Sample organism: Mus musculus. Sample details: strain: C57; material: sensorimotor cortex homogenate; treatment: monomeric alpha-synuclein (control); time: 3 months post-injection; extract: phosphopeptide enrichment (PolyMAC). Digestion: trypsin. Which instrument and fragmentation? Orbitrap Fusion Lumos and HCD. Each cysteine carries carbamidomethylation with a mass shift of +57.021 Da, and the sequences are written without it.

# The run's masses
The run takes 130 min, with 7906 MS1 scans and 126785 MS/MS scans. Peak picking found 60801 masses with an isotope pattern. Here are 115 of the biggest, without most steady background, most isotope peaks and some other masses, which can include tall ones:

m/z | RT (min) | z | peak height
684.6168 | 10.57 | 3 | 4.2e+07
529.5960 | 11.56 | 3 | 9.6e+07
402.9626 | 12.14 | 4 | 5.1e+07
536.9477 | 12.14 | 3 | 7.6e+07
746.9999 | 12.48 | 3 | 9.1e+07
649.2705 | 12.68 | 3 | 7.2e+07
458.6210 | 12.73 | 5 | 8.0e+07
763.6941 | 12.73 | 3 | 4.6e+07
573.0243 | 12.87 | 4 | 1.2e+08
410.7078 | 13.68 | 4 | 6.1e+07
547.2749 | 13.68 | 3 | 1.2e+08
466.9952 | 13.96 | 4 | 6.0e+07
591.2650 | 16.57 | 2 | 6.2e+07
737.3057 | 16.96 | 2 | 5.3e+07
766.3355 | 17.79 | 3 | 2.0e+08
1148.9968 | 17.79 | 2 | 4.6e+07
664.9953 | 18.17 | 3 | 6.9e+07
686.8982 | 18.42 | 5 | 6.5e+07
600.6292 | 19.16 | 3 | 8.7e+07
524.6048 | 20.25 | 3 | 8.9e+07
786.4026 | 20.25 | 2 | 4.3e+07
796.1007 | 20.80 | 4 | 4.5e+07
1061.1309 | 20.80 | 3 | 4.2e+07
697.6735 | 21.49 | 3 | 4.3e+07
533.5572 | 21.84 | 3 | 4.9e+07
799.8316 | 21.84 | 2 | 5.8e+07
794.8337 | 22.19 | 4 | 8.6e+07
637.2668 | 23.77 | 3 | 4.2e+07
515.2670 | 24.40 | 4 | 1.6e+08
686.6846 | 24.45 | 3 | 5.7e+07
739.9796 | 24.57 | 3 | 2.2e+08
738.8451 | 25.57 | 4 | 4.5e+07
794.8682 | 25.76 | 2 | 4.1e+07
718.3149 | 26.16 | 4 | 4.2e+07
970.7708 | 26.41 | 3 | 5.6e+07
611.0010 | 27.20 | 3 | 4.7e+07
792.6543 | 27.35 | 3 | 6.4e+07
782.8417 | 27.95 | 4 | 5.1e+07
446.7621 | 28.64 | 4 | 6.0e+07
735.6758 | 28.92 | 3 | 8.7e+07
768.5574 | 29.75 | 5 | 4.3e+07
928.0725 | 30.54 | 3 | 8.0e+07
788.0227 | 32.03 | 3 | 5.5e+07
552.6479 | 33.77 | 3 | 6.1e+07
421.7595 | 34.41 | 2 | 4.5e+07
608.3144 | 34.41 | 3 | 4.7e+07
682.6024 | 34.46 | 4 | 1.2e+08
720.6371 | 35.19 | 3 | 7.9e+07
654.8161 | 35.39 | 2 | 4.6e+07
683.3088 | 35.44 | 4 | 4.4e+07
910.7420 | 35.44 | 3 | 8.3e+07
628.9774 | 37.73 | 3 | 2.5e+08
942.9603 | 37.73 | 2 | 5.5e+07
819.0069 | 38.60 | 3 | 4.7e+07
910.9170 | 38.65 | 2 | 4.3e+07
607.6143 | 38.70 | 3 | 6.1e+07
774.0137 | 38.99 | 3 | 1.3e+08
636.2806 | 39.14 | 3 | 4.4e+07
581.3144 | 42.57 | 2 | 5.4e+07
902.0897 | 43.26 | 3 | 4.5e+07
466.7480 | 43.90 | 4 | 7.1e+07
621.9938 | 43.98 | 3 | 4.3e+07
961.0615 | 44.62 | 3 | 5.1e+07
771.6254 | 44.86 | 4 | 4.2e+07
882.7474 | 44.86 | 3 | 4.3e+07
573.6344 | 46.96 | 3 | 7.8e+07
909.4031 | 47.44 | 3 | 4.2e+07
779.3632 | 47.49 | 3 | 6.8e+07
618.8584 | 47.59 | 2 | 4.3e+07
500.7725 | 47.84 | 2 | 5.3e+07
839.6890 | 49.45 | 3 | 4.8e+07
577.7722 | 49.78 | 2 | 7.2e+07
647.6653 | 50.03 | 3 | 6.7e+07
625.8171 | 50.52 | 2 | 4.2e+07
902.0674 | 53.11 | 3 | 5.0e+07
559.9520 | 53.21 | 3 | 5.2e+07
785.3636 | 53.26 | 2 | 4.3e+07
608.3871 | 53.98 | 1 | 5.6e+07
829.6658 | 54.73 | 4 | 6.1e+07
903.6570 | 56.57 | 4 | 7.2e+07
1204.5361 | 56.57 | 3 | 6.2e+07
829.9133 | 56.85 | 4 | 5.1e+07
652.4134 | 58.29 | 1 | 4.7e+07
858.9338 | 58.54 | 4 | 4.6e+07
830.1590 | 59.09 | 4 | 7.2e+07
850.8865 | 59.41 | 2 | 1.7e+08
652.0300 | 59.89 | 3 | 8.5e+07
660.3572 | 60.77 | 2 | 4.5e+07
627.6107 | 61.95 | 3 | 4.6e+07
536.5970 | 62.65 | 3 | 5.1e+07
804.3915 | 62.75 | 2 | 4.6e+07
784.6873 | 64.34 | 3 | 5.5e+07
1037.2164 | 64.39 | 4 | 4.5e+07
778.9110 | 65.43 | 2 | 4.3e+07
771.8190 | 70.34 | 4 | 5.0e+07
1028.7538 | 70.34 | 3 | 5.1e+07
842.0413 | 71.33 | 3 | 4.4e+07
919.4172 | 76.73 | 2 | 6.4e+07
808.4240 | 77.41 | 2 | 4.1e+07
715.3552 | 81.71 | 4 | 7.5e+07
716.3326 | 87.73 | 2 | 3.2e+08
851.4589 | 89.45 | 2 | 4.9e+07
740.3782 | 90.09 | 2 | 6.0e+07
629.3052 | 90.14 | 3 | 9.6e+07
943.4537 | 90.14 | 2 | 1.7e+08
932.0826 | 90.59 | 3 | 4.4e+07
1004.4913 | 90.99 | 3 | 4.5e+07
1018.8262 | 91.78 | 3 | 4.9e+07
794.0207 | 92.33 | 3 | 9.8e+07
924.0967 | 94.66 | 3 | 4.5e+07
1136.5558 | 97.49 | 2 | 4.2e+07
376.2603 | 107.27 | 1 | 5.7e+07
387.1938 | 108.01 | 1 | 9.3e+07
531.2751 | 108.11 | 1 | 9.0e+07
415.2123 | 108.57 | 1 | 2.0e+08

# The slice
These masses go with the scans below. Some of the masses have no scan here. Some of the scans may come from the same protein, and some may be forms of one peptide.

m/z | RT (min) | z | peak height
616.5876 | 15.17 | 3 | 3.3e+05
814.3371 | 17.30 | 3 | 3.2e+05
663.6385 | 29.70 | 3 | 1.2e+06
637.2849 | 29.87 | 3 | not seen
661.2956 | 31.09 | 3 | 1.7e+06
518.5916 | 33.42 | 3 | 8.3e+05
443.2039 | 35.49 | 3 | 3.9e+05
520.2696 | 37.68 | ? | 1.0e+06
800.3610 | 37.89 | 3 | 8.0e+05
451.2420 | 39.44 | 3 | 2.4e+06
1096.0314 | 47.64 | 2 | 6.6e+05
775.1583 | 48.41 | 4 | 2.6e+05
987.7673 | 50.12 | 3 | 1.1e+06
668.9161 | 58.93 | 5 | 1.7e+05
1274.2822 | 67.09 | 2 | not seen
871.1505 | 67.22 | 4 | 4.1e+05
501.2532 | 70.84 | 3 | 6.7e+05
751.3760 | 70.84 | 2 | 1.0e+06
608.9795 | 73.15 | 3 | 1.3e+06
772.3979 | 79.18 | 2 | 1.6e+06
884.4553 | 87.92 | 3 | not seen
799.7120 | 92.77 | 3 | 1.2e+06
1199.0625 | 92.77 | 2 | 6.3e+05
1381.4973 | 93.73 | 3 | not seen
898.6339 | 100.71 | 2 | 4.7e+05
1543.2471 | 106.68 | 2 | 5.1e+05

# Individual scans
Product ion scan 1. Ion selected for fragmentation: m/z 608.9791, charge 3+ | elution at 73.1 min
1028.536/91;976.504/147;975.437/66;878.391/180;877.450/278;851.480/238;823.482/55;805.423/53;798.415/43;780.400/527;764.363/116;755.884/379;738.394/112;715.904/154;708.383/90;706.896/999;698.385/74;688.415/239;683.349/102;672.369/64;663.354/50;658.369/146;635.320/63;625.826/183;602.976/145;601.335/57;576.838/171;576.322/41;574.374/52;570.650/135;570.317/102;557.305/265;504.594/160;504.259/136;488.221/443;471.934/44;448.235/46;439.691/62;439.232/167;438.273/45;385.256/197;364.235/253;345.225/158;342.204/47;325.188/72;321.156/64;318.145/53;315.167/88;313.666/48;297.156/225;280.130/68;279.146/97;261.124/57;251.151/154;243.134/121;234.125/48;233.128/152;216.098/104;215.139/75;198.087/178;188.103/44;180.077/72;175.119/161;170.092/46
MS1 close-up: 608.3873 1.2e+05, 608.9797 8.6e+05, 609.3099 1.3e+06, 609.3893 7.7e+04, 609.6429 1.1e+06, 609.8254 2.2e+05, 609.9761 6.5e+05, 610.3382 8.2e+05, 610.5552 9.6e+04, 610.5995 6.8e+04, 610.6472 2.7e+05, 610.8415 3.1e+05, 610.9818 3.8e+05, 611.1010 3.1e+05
Best match: QSVPYGMAAVIRS(ph)PLR
Conf.: 90%
Lower-ranked matches: none
From: Junctophilin-3 (Jph3, Q9ET77)
Ions assigned: 175.119 = y(1)+ | 188.103 = a(2)+ | 198.087 = b(2)-H2O+ | 216.098 = b(2)+ | 297.156 = b(3)-H2O+ | 315.167 = b(3)+ | 318.145 = int(PYG) | 385.256 = y(3)+ | 504.259 = y(13)+++ | 504.594 = y(13)+++ iso1 | 576.322 = p-H3PO4+++ | 576.838 = y(11)-H3PO4++ | 602.976 = p-H2O+++ | 625.826 = y(11)++ | 658.369 = y(12)-H3PO4++ | 706.896 = y(13)-H3PO4++ | 755.884 = y(13)++ | 805.423 = y(14)++
Likely co-fragmented peptide: IEVIEIMTDR [z=2] - 243.134 = b(2)+ | 342.204 = b(3)+ | 635.320 = y(5)+ | 764.363 = y(6)+ | 877.450 = y(7)+

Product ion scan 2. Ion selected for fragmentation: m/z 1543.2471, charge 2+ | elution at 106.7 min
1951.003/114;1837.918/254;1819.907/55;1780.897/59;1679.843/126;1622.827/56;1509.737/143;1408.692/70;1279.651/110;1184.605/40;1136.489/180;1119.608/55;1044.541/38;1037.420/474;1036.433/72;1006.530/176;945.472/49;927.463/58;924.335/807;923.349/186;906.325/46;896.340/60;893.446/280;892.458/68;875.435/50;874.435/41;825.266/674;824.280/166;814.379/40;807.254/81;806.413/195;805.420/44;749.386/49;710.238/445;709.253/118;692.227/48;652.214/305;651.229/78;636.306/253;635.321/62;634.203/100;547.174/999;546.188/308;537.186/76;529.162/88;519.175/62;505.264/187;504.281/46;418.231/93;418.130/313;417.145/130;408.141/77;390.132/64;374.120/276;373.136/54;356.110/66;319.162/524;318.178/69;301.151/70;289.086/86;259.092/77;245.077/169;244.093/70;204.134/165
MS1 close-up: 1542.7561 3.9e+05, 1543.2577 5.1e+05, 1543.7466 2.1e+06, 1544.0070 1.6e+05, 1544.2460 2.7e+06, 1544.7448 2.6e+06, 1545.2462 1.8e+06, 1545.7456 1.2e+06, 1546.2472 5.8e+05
Best match: (ac)-MDEEYDVIVLGTGLTECILSGIMSVNGK
Conf.: 99%
Lower-ranked matches: none
From: Rab GDP dissociation inhibitor alpha (Gdi1, P50396)
Ions assigned: 204.134 = y(2)+ | 245.077 = int(DE) | 259.092 = int(EE) | 289.086 = b(2)+ | 301.151 = y(3)-NH3+ | 318.178 = y(3)+ | 356.110 = int(DEE-H2O) | 374.120 = int(DEE) | 390.132 = a(3)+ | 408.141 = int(EYD) | 418.130 = b(3)+ | 504.281 = y(5)+ | 519.175 = a(4)+ | 529.162 = b(4)-H2O+ | 537.186 = int(DEEY) | 547.174 = b(4)+ | 635.321 = y(6)+ | 692.227 = b(5)-H2O+ | 710.238 = b(5)+ | 807.254 = b(6)-H2O+ | 825.266 = b(6)+ | 875.435 = y(9)-NH3+ | 892.458 = y(9)+ | 896.340 = a(7)+ | 906.325 = b(7)-H2O+ | 924.335 = b(7)+ | 1037.420 = b(8)+ | 1136.489 = b(9)+ | 1819.907 = y(18)-NH3+

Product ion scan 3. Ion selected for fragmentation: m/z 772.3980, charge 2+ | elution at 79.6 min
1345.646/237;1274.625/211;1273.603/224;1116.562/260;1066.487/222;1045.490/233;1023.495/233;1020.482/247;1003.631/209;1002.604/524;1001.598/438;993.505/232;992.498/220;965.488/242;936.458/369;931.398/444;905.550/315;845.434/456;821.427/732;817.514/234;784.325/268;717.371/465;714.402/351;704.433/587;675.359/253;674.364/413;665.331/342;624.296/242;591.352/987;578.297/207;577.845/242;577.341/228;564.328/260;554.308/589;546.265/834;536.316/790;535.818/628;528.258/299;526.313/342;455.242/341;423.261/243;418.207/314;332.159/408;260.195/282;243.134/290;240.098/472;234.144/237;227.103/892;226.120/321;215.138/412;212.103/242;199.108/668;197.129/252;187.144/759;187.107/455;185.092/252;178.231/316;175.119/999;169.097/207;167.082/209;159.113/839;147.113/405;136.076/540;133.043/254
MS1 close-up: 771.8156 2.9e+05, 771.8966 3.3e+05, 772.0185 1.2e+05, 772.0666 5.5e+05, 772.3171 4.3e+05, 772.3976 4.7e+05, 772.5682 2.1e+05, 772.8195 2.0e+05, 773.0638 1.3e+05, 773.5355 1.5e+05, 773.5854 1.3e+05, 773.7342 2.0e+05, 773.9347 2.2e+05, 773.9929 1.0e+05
Best match: SVSTS(ph)PSILPAYLK via the M+1 peak
Conf.: 85%
Lower-ranked matches: none
From: G protein-regulated inducer of neurite outgrowth 3 (Gprin3, Q8BWS5)
Ions assigned: 136.076 = imm. Y | 147.113 = y(1)+ | 159.113 = a(2)+ | 169.097 = b(2)-H2O+ | 187.107 = b(2)+ | 260.195 = y(2)+ | 332.159 = int(PAY) | 423.261 = y(3)+ | 535.818 = y(10)-H3PO4++ | 536.316 = y(10)-H3PO4++ iso1 | 591.352 = y(5)+ | 704.433 = y(6)+ | 817.514 = y(7)+ | 1001.598 = y(9)+ | 1002.604 = y(9)+ iso1

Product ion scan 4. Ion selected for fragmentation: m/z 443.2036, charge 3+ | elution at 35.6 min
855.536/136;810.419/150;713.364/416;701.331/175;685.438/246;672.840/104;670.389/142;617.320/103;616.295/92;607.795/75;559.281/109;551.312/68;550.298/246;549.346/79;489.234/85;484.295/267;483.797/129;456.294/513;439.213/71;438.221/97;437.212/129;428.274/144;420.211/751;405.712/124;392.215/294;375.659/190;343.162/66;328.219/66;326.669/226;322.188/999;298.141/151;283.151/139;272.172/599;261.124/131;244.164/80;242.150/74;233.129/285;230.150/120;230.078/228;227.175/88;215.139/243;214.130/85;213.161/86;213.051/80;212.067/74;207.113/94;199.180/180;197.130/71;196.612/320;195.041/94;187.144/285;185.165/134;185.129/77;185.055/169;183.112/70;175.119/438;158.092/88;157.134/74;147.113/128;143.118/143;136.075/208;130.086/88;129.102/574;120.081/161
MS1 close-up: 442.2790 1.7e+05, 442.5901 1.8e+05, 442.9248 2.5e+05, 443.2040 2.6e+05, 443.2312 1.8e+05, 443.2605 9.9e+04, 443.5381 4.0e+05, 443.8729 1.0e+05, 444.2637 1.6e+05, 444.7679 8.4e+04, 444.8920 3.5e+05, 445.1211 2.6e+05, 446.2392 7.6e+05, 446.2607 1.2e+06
Best match: RGS(ph)HPYIDFR
Conf.: 99%
Lower-ranked matches: none
From: High affinity 3',5'-cyclic-AMP phosphodiesterase 7A (Pde7a, P70453)
Ions assigned: 120.081 = imm. F | 136.075 = imm. Y | 158.092 = y(1)-NH3+ | 175.119 = y(1)+ | 214.130 = b(2)+ | 283.151 = b(3)-H3PO4+ | 322.188 = y(2)+ | 405.712 = y(6)++ | 420.211 = b(4)-H3PO4+ | 437.212 = y(3)+ | 489.234 = int(PYID) | 550.298 = y(4)+ | 713.364 = y(5)+ | 810.419 = y(6)+

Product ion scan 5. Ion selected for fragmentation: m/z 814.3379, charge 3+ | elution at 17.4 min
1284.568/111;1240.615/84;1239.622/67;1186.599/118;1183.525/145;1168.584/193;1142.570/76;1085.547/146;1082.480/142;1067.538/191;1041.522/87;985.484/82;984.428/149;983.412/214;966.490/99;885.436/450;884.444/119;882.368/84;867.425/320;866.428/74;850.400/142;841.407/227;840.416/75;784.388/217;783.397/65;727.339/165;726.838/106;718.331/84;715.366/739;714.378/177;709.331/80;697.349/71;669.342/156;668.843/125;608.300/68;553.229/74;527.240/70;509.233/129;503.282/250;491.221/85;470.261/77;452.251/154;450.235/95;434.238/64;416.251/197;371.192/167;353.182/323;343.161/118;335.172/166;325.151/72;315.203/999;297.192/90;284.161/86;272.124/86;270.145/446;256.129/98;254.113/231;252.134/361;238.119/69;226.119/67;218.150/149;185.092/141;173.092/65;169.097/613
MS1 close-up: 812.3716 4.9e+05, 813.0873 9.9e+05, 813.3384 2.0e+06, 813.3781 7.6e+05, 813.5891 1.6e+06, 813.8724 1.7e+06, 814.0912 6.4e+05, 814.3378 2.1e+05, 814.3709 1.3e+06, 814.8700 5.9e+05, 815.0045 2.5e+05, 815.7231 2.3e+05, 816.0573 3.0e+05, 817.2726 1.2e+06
Best match: LQGT(ph)PECSLRY(ph)CTDPSTAPK
Conf.: 40%
Lower-ranked matches: LQGT(ph)PECS(ph)LRYCTDPSTAPK (confidence 35%)
The peaks do not settle the modification site.
From: Pancreatic secretory granule membrane major glycoprotein GP2 (Gp2, Q9D733), if the peptide is right
Ions assigned (top candidate): 252.134 = int(TAP-H2O) | 270.145 = int(TAP) | 297.192 = y(3)-H2O+ | 315.203 = y(3)+ | 416.251 = y(4)+ | 503.282 = y(5)+ | 608.300 = b(6)-H3PO4+ | 697.349 = y(7)-H2O+ | 715.366 = y(7)+

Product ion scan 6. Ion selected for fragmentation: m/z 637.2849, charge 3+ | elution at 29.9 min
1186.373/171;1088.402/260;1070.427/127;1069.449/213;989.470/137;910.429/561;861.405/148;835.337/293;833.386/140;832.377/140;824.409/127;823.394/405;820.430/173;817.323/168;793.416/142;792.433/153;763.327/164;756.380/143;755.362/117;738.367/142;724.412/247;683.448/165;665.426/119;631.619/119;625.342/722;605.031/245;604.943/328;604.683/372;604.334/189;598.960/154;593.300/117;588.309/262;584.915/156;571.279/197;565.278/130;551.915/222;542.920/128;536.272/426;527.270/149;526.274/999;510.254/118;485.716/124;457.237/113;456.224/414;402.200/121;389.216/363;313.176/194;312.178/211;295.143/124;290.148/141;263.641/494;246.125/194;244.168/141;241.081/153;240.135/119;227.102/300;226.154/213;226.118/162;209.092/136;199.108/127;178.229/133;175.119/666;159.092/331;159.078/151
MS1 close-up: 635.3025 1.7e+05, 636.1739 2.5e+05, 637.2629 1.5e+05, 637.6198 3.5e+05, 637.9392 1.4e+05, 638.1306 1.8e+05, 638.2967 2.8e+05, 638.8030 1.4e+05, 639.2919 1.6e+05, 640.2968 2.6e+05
Best match: RTES(ph)PTTFSWTSHHR
Conf.: 90%
Lower-ranked matches: RT(ph)ESPTTFSWTSHHR (confidence 5%)
The peaks do not settle the modification site.
From: Junctophilin-3 (Jph3, Q9ET77)
Ions assigned (top candidate): 159.092 = imm. W | 175.119 = y(1)+ | 312.178 = y(2)+ | 456.224 = b(4)-H3PO4+ | 536.272 = y(4)+ | 755.362 = b(7)-H3PO4+ | 823.394 = y(6)+ | 835.337 = b(7)-H2O+ | 910.429 = y(7)+ | 989.470 = b(9)-H3PO4+ | 1070.427 = b(9)-NH3+

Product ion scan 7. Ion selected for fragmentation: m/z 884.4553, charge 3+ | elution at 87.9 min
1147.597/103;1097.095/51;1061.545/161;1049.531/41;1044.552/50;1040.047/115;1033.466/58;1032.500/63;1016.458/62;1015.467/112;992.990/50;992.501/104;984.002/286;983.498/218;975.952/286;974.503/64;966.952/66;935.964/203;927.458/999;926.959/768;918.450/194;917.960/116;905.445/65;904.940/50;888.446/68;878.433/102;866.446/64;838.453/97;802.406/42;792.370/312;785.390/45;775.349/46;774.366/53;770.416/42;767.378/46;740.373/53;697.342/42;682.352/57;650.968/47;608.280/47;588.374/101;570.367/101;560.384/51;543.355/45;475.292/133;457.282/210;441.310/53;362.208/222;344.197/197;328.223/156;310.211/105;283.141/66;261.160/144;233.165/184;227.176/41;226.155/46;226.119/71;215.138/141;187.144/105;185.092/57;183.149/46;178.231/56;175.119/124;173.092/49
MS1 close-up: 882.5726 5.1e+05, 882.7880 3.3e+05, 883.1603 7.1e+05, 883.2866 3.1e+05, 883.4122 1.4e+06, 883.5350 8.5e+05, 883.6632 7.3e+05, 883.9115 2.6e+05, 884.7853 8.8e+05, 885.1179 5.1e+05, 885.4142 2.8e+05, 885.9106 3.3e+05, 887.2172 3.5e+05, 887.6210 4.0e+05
Best match: FITLLLPGGAQTAVRPGS(ph)PSTSNMR
Conf.: 70%
Lower-ranked matches: FITLLLPGGAQT(ph)AVRPGSPSTSNMR (confidence 20%)
The peaks do not settle the modification site.
From: Transformation/transcription domain-associated protein (Trrap, A0A1D5RLL4)
Ions assigned (top candidate): 173.092 = int(TA) | 175.119 = y(1)+ | 185.092 = int(PS) | 187.144 = int(IT-CO) | 215.138 = int(IT) | 227.176 = int(LL) | 233.165 = a(2)+ | 261.160 = b(2)+ | 283.141 = int(PGGA) | 310.211 = int(ITL-H2O) | 328.223 = int(ITL) | 344.197 = b(3)-H2O+ | 362.208 = b(3)+ | 441.310 = int(ITLL) | 457.282 = b(4)-H2O+ | 475.292 = b(4)+ | 560.384 = a(5)+ | 570.367 = b(5)-H2O+ | 588.374 = b(5)+ | 608.280 = y(5)+ | 774.366 = y(7)-H2O+ | 775.349 = y(7)-NH3+ | 792.370 = y(7)+ | 878.433 = p-H2O+++ | 926.959 = y(19)-H3PO4++ | 927.458 = y(19)-H3PO4++ iso1 | 966.952 = y(19)-H2O++ | 975.952 = y(19)++ | 983.498 = y(20)-H3PO4++ | 984.002 = y(20)-H3PO4++ iso1 | 1015.467 = y(10)-H3PO4+ | 1032.500 = y(20)++ | 1040.047 = y(21)-H3PO4++

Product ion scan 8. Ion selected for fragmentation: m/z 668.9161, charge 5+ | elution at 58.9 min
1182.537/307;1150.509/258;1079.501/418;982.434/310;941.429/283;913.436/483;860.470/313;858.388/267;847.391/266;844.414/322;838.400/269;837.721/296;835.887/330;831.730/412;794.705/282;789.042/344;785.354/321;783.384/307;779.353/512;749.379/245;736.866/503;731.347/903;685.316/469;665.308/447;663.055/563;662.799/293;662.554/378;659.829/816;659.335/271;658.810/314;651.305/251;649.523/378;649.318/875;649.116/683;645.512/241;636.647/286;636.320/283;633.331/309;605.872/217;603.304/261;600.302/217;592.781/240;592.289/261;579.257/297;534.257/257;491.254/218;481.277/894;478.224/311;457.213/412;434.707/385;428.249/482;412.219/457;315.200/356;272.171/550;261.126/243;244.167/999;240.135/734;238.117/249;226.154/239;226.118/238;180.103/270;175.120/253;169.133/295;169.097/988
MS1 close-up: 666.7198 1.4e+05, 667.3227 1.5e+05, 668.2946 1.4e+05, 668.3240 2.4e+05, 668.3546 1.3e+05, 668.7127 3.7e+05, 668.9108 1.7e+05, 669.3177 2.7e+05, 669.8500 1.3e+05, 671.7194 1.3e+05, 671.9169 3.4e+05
Best match: no reliable match

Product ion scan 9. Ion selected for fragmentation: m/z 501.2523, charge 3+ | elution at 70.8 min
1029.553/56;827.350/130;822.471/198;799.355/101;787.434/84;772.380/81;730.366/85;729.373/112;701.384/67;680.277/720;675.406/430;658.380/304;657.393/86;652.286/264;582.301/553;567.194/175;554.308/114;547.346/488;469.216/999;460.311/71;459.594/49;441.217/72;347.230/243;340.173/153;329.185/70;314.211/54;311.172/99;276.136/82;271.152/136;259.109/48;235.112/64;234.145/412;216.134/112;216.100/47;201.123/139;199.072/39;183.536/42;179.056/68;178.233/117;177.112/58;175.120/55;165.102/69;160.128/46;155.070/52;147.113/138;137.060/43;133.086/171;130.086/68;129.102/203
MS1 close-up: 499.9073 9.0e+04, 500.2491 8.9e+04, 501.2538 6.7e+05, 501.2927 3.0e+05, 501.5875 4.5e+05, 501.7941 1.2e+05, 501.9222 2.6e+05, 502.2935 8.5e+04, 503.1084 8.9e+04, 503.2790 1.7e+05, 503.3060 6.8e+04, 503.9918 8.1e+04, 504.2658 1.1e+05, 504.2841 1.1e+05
Best match: RNS(ph)ELFQSLISK
Conf.: 99%
Lower-ranked matches: none
From: BTB/POZ domain-containing protein KCTD8 (Kctd8, Q50H33)
Ions assigned: 129.102 = y(1)-H2O+ | 130.086 = y(1)-NH3+ | 147.113 = y(1)+ | 201.123 = int(SL) | 216.100 = int(QS) | 216.134 = y(2)-H2O+ | 234.145 = y(2)+ | 235.112 = b(4)-H3PO4++ | 271.152 = b(2)+ | 276.136 = int(FQ) | 311.172 = int(QSL-H2O) | 329.185 = int(QSL) | 340.173 = b(3)-H3PO4+ | 347.230 = y(3)+ | 460.311 = y(4)+ | 469.216 = b(4)-H3PO4+ | 547.346 = y(5)+ | 567.194 = b(4)+ | 582.301 = b(5)-H3PO4+ | 652.286 = a(5)+ | 657.393 = y(6)-H2O+ | 658.380 = y(6)-NH3+ | 675.406 = y(6)+ | 680.277 = b(5)+ | 729.373 = b(6)-H3PO4+ | 799.355 = a(6)+ | 822.471 = y(7)+ | 827.350 = b(6)+

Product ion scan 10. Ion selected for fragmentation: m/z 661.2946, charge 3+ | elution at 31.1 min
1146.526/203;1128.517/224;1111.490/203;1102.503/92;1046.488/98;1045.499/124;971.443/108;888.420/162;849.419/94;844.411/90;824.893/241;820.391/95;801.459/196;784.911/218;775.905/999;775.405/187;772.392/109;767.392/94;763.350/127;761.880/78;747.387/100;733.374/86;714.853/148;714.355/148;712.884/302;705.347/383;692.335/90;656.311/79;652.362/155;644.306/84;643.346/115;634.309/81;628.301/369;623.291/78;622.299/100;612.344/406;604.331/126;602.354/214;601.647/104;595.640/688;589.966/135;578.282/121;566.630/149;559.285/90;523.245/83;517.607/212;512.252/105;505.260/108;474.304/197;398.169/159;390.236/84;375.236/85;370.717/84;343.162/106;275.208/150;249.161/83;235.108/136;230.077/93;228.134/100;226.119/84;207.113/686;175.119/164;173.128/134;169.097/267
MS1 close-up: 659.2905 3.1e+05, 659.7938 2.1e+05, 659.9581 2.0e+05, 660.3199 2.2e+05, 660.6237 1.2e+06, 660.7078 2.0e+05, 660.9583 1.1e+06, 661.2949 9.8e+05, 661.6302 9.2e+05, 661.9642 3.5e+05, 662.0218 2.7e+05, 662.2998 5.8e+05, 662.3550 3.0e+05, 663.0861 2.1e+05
Best match: GGIDNPAITS(ph)DQEVDDKK
Conf.: 90%
Lower-ranked matches: none
From: Rho GTPase-activating protein 5 (Arhgap5, P97393)
Ions assigned: 228.134 = b(3)+ | 275.208 = y(2)+ | 343.162 = b(4)+ | 390.236 = y(3)+ | 505.260 = y(4)+ | 523.245 = y(9)-H3PO4++ | 604.331 = y(5)+ | 714.355 = y(13)-H3PO4++ | 714.853 = y(13)-H3PO4++ iso1 | 733.374 = y(6)+ | 763.350 = y(13)++ | 844.411 = y(7)-NH3+ | 1146.526 = y(10)-H3PO4+

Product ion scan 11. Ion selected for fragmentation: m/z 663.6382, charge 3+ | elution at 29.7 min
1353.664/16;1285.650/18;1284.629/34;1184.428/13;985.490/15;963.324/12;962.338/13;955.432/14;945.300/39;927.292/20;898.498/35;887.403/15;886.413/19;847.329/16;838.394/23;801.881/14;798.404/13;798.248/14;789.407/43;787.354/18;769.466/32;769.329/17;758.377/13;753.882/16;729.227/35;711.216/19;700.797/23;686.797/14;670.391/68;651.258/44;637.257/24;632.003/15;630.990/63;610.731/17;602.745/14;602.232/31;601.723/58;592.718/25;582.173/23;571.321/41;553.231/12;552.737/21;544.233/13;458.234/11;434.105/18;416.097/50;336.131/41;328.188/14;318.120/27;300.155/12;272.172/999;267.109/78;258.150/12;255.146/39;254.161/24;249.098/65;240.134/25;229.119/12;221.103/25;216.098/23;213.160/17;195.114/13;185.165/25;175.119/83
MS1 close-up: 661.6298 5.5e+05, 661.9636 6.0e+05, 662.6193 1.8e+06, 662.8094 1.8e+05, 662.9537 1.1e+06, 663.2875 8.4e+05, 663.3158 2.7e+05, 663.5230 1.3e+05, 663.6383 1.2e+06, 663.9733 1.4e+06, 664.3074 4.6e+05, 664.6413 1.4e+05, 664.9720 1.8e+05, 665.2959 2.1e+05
Best match: EHS(ph)PSESEKEVVIADPR
Conf.: 99%
Lower-ranked matches: none
From: Transcriptional repressor NF-X1 (Nfx1, B1AY10)
Ions assigned: 175.119 = y(1)+ | 185.165 = int(VI-CO) | 213.160 = int(VI) | 229.119 = int(EV) | 249.098 = b(2)-H2O+ | 254.161 = y(2)-H2O+ | 255.146 = y(2)-NH3+ | 267.109 = b(2)+ | 272.172 = y(2)+ | 300.155 = int(IAD) | 328.188 = int(EVV) | 336.131 = b(3)-H3PO4+ | 416.097 = b(3)-H2O+ | 434.105 = b(3)+ | 458.234 = y(4)+ | 571.321 = y(5)+ | 601.723 = b(10)-H2O++ | 610.731 = b(10)++ | 630.990 = p-H3PO4+++ | 651.258 = b(11)-H2O++ | 670.391 = y(6)+ | 700.797 = b(12)-H2O++ | 729.227 = b(6)-H2O+ | 769.466 = y(7)+ | 898.498 = y(8)+ | 945.300 = b(8)-H2O+ | 963.324 = b(8)+

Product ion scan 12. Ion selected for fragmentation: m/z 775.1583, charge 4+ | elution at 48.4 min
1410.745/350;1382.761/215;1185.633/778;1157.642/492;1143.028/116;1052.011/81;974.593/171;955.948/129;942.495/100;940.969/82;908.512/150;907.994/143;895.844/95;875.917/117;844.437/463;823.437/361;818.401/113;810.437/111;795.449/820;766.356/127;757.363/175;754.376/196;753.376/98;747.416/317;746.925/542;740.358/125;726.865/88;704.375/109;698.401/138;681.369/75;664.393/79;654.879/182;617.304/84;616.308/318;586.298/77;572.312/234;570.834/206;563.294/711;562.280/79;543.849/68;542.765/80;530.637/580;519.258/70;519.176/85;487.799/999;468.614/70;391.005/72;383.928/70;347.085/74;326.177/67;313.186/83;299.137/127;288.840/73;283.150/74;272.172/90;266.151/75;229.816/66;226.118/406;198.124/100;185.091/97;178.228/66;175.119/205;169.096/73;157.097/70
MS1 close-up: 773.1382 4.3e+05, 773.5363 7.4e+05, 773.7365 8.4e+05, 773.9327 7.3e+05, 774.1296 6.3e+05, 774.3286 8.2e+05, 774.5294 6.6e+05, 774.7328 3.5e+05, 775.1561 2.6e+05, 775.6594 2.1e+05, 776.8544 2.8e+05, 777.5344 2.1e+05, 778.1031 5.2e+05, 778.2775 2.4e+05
Best match: AATATRPPGPPPAPQPPSPAPS(ph)PPPRPALAR
Conf.: 90%
Lower-ranked matches: none
From: Proline-rich AKT1 substrate 1 (Akt1s1, Q9D1F4)
Ions assigned: 157.097 = int(PS-CO) | 169.096 = int(PA) | 175.119 = y(1)+ | 185.091 = int(PS) | 226.118 = b(3)-H2O+ | 266.151 = int(PPA) | 326.177 = b(7)-H2O++ | 487.799 = y(9)++ | 563.294 = y(16)+++ | 570.834 = y(11)-H3PO4++ | 572.312 = b(6)+ | 654.879 = y(13)-H3PO4++ | 698.401 = y(14)-H3PO4++ | 746.925 = y(15)-H3PO4++ | 795.449 = y(16)-H3PO4++ | 810.437 = y(24)+++ | 823.437 = b(9)+ | 844.437 = y(16)++ | 907.994 = y(18)-H3PO4++ | 974.593 = y(9)+ | 1157.642 = a(13)+ | 1185.633 = b(13)+ | 1382.761 = a(15)+ | 1410.745 = b(15)+

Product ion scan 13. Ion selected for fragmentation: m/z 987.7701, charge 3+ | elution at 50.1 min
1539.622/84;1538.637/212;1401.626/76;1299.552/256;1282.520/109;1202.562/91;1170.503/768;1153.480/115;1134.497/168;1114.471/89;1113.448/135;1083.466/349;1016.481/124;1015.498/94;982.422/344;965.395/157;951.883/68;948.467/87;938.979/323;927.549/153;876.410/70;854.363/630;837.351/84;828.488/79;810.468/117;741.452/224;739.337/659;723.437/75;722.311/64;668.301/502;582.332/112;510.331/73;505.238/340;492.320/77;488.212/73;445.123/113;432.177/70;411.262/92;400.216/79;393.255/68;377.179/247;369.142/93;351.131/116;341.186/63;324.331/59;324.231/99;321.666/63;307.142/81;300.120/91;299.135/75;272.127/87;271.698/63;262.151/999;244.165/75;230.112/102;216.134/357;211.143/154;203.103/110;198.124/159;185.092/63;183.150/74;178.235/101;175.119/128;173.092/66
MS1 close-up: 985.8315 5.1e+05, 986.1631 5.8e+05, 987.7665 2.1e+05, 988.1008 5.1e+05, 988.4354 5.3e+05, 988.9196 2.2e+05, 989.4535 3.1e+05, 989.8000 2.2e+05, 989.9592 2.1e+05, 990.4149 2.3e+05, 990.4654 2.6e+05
Best match: TTSKPLISVT(ph)AQS(ph)STESTQDAYQDSR
Conf.: 45%
Lower-ranked matches: TTSKPLISVTAQS(ph)S(ph)TESTQDAYQDSR (confidence 30%); TTSKPLISVT(ph)AQSS(ph)TESTQDAYQDSR (confidence 15%)
The peaks do not settle the modification site.
From: Disks large-associated protein 2 (Dlgap2, Q8BJ42)
Ions assigned (top candidate): 175.119 = y(1)+ | 183.150 = int(PL-CO) | 185.092 = b(2)-H2O+ | 198.124 = int(SK-H2O) | 203.103 = b(2)+ | 211.143 = int(PL) | 216.134 = int(SK) | 230.112 = int(TQ) | 262.151 = y(2)+ | 272.127 = b(3)-H2O+ | 324.231 = int(PLI) | 377.179 = y(3)+ | 400.216 = b(4)-H2O+ | 411.262 = int(PLIS) | 488.212 = y(4)-NH3+ | 505.238 = y(4)+ | 510.331 = int(PLISV) | 668.301 = y(5)+ | 722.311 = y(6)-NH3+ | 723.437 = b(7)-H2O+ | 739.337 = y(6)+ | 741.452 = b(7)+ | 810.468 = b(8)-H2O+ | 828.488 = b(8)+ | 854.363 = y(7)+ | 927.549 = b(9)+ | 965.395 = y(8)-NH3+ | 982.422 = y(8)+ | 1083.466 = y(9)+ | 1153.480 = y(10)-NH3+ | 1170.503 = y(10)+ | 1282.520 = y(11)-NH3+ | 1299.552 = y(11)+

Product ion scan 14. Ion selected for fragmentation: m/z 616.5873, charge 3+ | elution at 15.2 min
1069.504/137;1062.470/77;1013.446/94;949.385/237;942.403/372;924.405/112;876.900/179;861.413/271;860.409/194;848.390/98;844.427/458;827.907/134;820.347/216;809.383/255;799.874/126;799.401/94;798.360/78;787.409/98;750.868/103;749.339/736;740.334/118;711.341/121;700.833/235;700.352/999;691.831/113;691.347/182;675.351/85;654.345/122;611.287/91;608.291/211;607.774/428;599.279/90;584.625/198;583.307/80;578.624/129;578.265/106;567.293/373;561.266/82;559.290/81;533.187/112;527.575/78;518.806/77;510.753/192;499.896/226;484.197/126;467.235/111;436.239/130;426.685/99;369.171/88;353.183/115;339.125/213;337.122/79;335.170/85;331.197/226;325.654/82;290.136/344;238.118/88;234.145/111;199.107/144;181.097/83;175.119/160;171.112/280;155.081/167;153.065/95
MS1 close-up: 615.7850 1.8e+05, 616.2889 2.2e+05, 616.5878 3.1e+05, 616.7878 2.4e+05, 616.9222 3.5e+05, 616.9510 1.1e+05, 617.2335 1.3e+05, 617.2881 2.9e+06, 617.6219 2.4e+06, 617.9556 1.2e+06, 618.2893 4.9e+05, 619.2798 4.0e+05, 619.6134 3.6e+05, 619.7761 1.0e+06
Best match: RTHS(ph)DASDDEAFTTSK
Conf.: 60%
Lower-ranked matches: RT(ph)HSDASDDEAFTTSK (confidence 25%)
The peaks do not settle the modification site.
From: Rho GTPase-activating protein 5 (Arhgap5, P97393)
Ions assigned (top candidate): 234.145 = y(2)+ | 290.136 = b(5)-H3PO4++ | 325.654 = b(6)-H3PO4++ | 339.125 = b(5)++ | 369.171 = b(7)-H3PO4++ | 426.685 = b(8)-H3PO4++ | 436.239 = y(4)+ | 484.197 = b(9)-H3PO4++ | 533.187 = b(9)++ | 583.307 = y(5)+ | 654.345 = y(6)+ | 1013.446 = y(9)+

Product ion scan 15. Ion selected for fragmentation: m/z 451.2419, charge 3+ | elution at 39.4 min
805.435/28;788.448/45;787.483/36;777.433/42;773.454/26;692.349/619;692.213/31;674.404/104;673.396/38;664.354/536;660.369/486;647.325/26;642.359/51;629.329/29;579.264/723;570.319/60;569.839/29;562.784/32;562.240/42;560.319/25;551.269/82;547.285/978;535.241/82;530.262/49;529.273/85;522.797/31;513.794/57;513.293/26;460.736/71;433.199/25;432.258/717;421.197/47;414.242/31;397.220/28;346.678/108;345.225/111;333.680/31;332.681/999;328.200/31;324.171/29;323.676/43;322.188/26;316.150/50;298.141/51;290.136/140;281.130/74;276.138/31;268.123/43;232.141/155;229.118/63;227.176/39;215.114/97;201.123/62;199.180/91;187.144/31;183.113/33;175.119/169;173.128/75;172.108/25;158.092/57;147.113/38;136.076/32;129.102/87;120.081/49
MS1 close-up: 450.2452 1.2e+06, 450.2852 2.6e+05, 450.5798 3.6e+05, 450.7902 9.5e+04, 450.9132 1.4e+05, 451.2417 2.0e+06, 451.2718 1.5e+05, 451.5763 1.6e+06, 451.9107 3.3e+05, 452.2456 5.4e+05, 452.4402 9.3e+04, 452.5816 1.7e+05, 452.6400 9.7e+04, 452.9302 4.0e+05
Best match: LQTHPSLGSQAGR
Conf.: 80%
Lower-ranked matches: none
From: MyoD family inhibitor (Mdfi, P70331), if the peptide is right
Ions assigned: 158.092 = y(1)-NH3+ | 175.119 = y(1)+ | 215.114 = y(2)-NH3+ | 232.141 = y(2)+ | 323.676 = b(6)-H2O++ | 332.681 = b(6)++ | 547.285 = y(11)-NH3++ | 647.325 = b(6)-NH3+ | 664.354 = b(6)+ | 777.433 = b(7)+

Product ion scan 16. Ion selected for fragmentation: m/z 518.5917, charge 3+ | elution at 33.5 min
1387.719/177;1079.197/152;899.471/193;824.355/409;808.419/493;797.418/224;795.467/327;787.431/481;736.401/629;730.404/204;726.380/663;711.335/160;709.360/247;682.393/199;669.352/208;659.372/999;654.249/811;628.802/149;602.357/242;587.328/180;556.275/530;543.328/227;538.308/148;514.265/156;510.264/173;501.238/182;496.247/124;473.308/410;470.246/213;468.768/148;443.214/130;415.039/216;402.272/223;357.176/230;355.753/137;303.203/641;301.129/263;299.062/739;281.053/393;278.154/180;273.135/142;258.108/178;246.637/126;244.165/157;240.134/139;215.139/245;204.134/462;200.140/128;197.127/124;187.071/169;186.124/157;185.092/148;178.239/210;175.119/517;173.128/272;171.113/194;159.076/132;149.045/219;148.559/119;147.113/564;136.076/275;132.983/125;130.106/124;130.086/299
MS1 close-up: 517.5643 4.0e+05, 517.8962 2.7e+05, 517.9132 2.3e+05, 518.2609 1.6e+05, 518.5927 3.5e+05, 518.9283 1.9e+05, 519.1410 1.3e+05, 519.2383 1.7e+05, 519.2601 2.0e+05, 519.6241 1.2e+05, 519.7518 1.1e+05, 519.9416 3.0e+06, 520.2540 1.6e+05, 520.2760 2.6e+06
Best match: KAAS(ph)TDLGAGEAVVGK
Conf.: 75%
Lower-ranked matches: KAAST(ph)DLGAGEAVVGK (confidence 20%)
The peaks do not settle the modification site.
From: R3H domain containing 1 (R3hdm1, E9Q9Q2)
Ions assigned (top candidate): 130.086 = y(1)-NH3+ | 147.113 = y(1)+ | 159.076 = int(GE-CO) | 171.113 = int(LG) | 186.124 = y(2)-H2O+ | 187.071 = int(GE) | 200.140 = b(2)+ | 204.134 = y(2)+ | 258.108 = int(AGE) | 303.203 = y(3)+ | 357.176 = int(DLGA) | 402.272 = y(4)+ | 473.308 = y(5)+ | 556.275 = b(6)-H3PO4+ | 602.357 = y(6)+ | 654.249 = b(6)+ | 659.372 = y(7)+ | 669.352 = b(7)-H3PO4+ | 726.380 = b(8)-H3PO4+ | 730.404 = y(8)+ | 787.431 = y(9)+ | 797.418 = b(9)-H3PO4+ | 824.355 = b(8)+

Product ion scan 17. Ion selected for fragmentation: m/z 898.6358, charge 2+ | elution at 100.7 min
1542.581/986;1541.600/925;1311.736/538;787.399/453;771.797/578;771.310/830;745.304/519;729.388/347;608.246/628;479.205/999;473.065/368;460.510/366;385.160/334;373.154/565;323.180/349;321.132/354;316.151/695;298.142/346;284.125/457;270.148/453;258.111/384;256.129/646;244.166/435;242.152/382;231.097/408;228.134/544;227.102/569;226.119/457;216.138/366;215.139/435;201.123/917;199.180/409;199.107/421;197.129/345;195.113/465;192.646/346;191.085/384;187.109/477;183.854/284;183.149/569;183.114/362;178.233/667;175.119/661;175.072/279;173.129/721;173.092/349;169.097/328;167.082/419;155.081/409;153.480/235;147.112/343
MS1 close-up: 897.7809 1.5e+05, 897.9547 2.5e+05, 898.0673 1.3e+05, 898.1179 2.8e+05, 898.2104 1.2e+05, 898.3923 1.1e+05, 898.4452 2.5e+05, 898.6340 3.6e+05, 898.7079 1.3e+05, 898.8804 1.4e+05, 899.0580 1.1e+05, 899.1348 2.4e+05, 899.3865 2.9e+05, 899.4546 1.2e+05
Best match: not identified

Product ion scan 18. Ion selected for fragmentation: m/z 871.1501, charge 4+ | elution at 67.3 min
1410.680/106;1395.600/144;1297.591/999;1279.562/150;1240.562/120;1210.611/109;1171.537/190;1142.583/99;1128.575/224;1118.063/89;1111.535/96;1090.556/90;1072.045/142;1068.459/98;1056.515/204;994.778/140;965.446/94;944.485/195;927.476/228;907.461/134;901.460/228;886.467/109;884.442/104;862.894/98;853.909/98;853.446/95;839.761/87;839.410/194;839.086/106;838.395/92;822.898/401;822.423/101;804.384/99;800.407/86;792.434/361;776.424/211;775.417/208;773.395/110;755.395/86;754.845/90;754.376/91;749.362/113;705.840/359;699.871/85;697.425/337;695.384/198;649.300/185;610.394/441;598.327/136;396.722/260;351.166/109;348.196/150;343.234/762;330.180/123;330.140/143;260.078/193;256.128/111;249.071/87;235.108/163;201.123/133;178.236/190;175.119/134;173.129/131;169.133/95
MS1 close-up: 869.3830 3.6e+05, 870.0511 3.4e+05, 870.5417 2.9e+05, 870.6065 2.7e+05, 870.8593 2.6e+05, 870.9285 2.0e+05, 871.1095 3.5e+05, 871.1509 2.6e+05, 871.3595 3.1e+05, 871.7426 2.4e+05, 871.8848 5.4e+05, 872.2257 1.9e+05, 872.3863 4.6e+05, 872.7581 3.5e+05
Best match: KGTTPSDLTPDDS(ph)PLQSFPASPTST(ph)PPPAPASR via the M+1 peak
Conf.: 25%
Lower-ranked matches: KGTTPSDLTPDDS(ph)PLQSFPAS(ph)PTSTPPPAPASR via the M+1 peak (confidence 15%); KGTTPSDLTPDDS(ph)PLQSFPASPTS(ph)TPPPAPASR via the M+1 peak (confidence 15%); KGTTPSDLTPDDS(ph)PLQS(ph)FPASPTSTPPPAPASR via the M+1 peak (confidence 10%)
The peaks do not settle the modification site.
From: Junctophilin-3 (Jph3, Q9ET77), if the peptide is right
Ions assigned (top candidate): 175.119 = y(1)+ | 256.128 = int(PAS) | 348.196 = y(7)++ | 396.722 = y(8)++ | 598.327 = y(6)+ | 649.300 = b(13)-H3PO4++ | 695.384 = y(7)+ | 754.376 = b(15)-H3PO4++ | 775.417 = y(8)-NH3+ | 776.424 = y(8)-NH3+ iso1 | 792.434 = y(8)+ | 800.407 = b(8)+ | 884.442 = b(9)-NH3+ | 901.460 = b(9)+ | 1068.459 = b(20)++ | 1111.535 = b(22)-H3PO4++ | 1240.562 = y(12)-H2O+ | 1297.591 = b(13)-H3PO4+

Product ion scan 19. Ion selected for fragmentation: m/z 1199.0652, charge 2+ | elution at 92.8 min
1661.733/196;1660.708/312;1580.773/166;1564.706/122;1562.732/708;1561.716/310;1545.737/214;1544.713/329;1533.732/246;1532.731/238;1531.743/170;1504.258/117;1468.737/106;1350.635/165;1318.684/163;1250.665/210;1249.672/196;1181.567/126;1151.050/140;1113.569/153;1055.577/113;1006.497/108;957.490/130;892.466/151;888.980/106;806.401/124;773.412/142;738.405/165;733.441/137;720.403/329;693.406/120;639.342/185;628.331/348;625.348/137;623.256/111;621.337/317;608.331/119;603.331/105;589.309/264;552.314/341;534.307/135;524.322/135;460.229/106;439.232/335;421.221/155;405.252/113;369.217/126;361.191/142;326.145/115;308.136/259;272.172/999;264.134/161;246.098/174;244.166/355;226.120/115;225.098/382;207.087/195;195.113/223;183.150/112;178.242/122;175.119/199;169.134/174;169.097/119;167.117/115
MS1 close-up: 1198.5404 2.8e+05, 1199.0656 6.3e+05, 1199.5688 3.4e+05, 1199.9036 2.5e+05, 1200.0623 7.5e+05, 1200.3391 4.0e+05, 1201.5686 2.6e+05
Best match: HSTLLSVPDSTLASMFSPSS(ph)PR
Conf.: 85%
Lower-ranked matches: none
From: BTB/POZ domain-containing protein KCTD8 (Kctd8, Q50H33)
Ions assigned: 175.119 = y(1)+ | 207.087 = b(2)-H2O+ | 225.098 = b(2)+ | 272.172 = y(2)+ | 308.136 = b(3)-H2O+ | 326.145 = b(3)+ | 421.221 = b(4)-H2O+ | 439.232 = b(4)+ | 524.322 = a(5)+ | 534.307 = b(5)-H2O+ | 552.314 = b(5)+ | 621.337 = b(6)-H2O+ | 623.256 = y(5)+ | 639.342 = b(6)+ | 720.403 = b(7)-H2O+

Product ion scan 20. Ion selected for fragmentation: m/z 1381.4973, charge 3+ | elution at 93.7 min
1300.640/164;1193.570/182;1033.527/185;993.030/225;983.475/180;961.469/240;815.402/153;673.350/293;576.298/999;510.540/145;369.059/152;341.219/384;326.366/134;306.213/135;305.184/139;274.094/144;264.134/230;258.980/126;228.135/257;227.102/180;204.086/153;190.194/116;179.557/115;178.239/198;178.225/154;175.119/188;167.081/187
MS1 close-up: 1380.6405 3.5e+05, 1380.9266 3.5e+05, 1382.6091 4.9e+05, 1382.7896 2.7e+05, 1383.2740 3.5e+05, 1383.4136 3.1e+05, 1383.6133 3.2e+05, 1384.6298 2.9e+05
Best match: no reliable match

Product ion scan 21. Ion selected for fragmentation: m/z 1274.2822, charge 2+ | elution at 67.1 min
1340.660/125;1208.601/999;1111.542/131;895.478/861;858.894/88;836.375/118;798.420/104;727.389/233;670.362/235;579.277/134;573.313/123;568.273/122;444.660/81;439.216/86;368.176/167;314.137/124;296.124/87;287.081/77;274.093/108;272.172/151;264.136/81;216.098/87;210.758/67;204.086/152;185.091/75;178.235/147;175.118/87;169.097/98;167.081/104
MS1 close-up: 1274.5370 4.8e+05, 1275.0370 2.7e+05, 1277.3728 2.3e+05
Best match: no peptide assigned

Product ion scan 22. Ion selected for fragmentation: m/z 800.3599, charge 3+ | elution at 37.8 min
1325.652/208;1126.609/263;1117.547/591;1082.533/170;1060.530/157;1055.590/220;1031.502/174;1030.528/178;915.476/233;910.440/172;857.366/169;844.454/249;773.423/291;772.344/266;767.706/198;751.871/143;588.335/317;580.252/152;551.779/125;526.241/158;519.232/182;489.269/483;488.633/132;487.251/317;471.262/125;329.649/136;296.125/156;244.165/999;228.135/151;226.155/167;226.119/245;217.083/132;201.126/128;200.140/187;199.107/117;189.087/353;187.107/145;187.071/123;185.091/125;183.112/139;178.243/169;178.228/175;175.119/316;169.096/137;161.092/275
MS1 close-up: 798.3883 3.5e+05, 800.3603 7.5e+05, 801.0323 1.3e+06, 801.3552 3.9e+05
Best match: STSDKPSS(ph)PESVSDAANAVSGTPK
Conf.: 60%
Lower-ranked matches: STSDKPS(ph)SPESVSDAANAVSGTPK (confidence 20%); STSDKPSSPES(ph)VSDAANAVSGTPK (confidence 5%)
The peaks do not settle the modification site.
From: Exophilin-5 (Exph5, Q0VAV2)
Ions assigned (top candidate): 161.092 = a(2)+ | 169.096 = int(SV-H2O) | 185.091 = int(PS) | 187.071 = int(DA) | 187.107 = int(SV) | 189.087 = b(2)+ | 199.107 = int(TP) | 217.083 = int(ES) | 226.155 = y(2)-H2O+ | 244.165 = y(2)+ | 471.262 = y(5)-H2O+ | 489.269 = y(5)+ | 519.232 = b(5)+ | 588.335 = y(6)+ | 767.706 = p-H3PO4+++ | 772.344 = b(8)-H3PO4+ | 773.423 = y(8)+ | 844.454 = y(9)+ | 857.366 = b(18)-H3PO4++ | 915.476 = y(10)+ | 1030.528 = y(11)+ | 1117.547 = y(12)+

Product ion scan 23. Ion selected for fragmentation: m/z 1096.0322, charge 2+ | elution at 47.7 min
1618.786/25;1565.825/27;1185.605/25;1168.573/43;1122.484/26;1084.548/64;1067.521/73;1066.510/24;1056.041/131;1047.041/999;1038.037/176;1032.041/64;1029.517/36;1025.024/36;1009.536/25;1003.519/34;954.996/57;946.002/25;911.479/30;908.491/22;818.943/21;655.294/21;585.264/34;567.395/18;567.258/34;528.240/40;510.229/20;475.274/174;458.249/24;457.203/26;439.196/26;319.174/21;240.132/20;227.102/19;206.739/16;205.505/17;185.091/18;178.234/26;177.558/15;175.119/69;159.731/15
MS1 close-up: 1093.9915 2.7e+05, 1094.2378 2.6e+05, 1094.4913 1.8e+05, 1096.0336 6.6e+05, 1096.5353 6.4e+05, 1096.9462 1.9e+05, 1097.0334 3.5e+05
Best match: SPSGGAAGPLLTPSQS(ph)LDGSRR
Conf.: 45%
Lower-ranked matches: SPSGGAAGPLLTPS(ph)QSLDGSRR (confidence 40%)
The peaks do not settle the modification site.
From: BTB/POZ domain-containing protein KCTD12 (Kctd12, Q6WVG3)
Ions assigned (top candidate): 175.119 = y(1)+ | 185.091 = b(2)+ | 439.196 = b(6)-H2O+ | 457.203 = b(6)+ | 458.249 = y(4)-NH3+ | 475.274 = y(4)+ | 510.229 = b(7)-H2O+ | 528.240 = b(7)+ | 567.258 = b(8)-H2O+ | 585.264 = b(8)+ | 818.943 = y(16)-H3PO4++ | 908.491 = b(11)+ | 911.479 = y(19)-H3PO4++ | 954.996 = y(20)-H3PO4++ | 1003.519 = y(21)-H3PO4++ | 1009.536 = b(12)+ | 1047.041 = p-H3PO4++ | 1084.548 = y(10)-H3PO4+ | 1185.605 = y(11)-H3PO4+ | 1565.825 = y(15)-H3PO4+ | 1618.786 = b(18)-H3PO4+

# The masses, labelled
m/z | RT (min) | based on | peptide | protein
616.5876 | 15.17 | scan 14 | RTHS(ph)DASDDEAFTTSK (site uncertain) | Arhgap5
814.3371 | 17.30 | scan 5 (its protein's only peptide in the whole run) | LQGT(ph)PECSLRY(ph)CTDPSTAPK (only a guess) | Gp2, if the peptide is right (rests on one peptide)
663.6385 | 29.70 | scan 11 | EHS(ph)PSESEKEVVIADPR | Nfx1
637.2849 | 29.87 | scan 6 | RTES(ph)PTTFSWTSHHR (site uncertain) | Jph3
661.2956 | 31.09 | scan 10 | GGIDNPAITS(ph)DQEVDDKK | Arhgap5
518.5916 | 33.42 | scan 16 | KAAS(ph)TDLGAGEAVVGK (site uncertain) | R3hdm1
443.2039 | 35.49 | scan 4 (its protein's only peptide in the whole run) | RGS(ph)HPYIDFR | Pde7a (rests on one peptide)
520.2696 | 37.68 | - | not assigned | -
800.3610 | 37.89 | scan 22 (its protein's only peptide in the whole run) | STSDKPSS(ph)PESVSDAANAVSGTPK (site uncertain) | Exph5 (rests on one peptide)
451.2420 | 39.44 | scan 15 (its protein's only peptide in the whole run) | LQTHPSLGSQAGR (uncertain) | Mdfi, if the peptide is right (rests on one peptide)
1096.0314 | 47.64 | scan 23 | SPSGGAAGPLLTPSQS(ph)LDGSRR (site uncertain) | Kctd12
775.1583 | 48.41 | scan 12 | AATATRPPGPPPAPQPPSPAPS(ph)PPPRPALAR | Akt1s1
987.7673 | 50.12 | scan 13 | TTSKPLISVT(ph)AQS(ph)STESTQDAYQDSR (site uncertain) | Dlgap2
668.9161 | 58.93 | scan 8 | not assigned | -
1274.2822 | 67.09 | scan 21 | not assigned | -
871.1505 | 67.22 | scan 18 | KGTTPSDLTPDDS(ph)PLQSFPASPTST(ph)PPPAPASR via the M+1 peak (only a guess) | Jph3, if the peptide is right
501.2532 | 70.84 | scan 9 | RNS(ph)ELFQSLISK | Kctd8
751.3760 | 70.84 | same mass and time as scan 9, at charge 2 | RNS(ph)ELFQSLISK | Kctd8
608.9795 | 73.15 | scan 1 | QSVPYGMAAVIRS(ph)PLR | Jph3
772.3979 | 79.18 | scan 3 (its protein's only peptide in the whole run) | SVSTS(ph)PSILPAYLK via the M+1 peak | Gprin3 (rests on one peptide)
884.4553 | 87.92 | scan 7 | FITLLLPGGAQTAVRPGS(ph)PSTSNMR (site uncertain) | Trrap
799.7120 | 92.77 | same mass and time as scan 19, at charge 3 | HSTLLSVPDSTLASMFSPSS(ph)PR | Kctd8
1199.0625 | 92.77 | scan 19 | HSTLLSVPDSTLASMFSPSS(ph)PR | Kctd8
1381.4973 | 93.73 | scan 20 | not assigned | -
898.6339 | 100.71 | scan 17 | not assigned | -
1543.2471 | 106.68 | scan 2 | (ac)-MDEEYDVIVLGTGLTECILSGIMSVNGK | Gdi1

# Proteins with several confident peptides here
- Scans 1 and 6: 2 peptides of Junctophilin-3 (Jph3, Q9ET77). These scans cover residues 146-161 and 575-589 of its 744 residues. Scan 18 may belong here too.
- Scans 9 and 19: 2 peptides of BTB/POZ domain-containing protein KCTD8 (Kctd8, Q50H33). These scans cover residues 59-80 and 411-422 of its 476 residues.
- Scans 10 and 14: 2 peptides of Rho GTPase-activating protein 5 (Arhgap5, P97393). These scans cover residues 1171-1186 and 1210-1227 of its 1503 residues.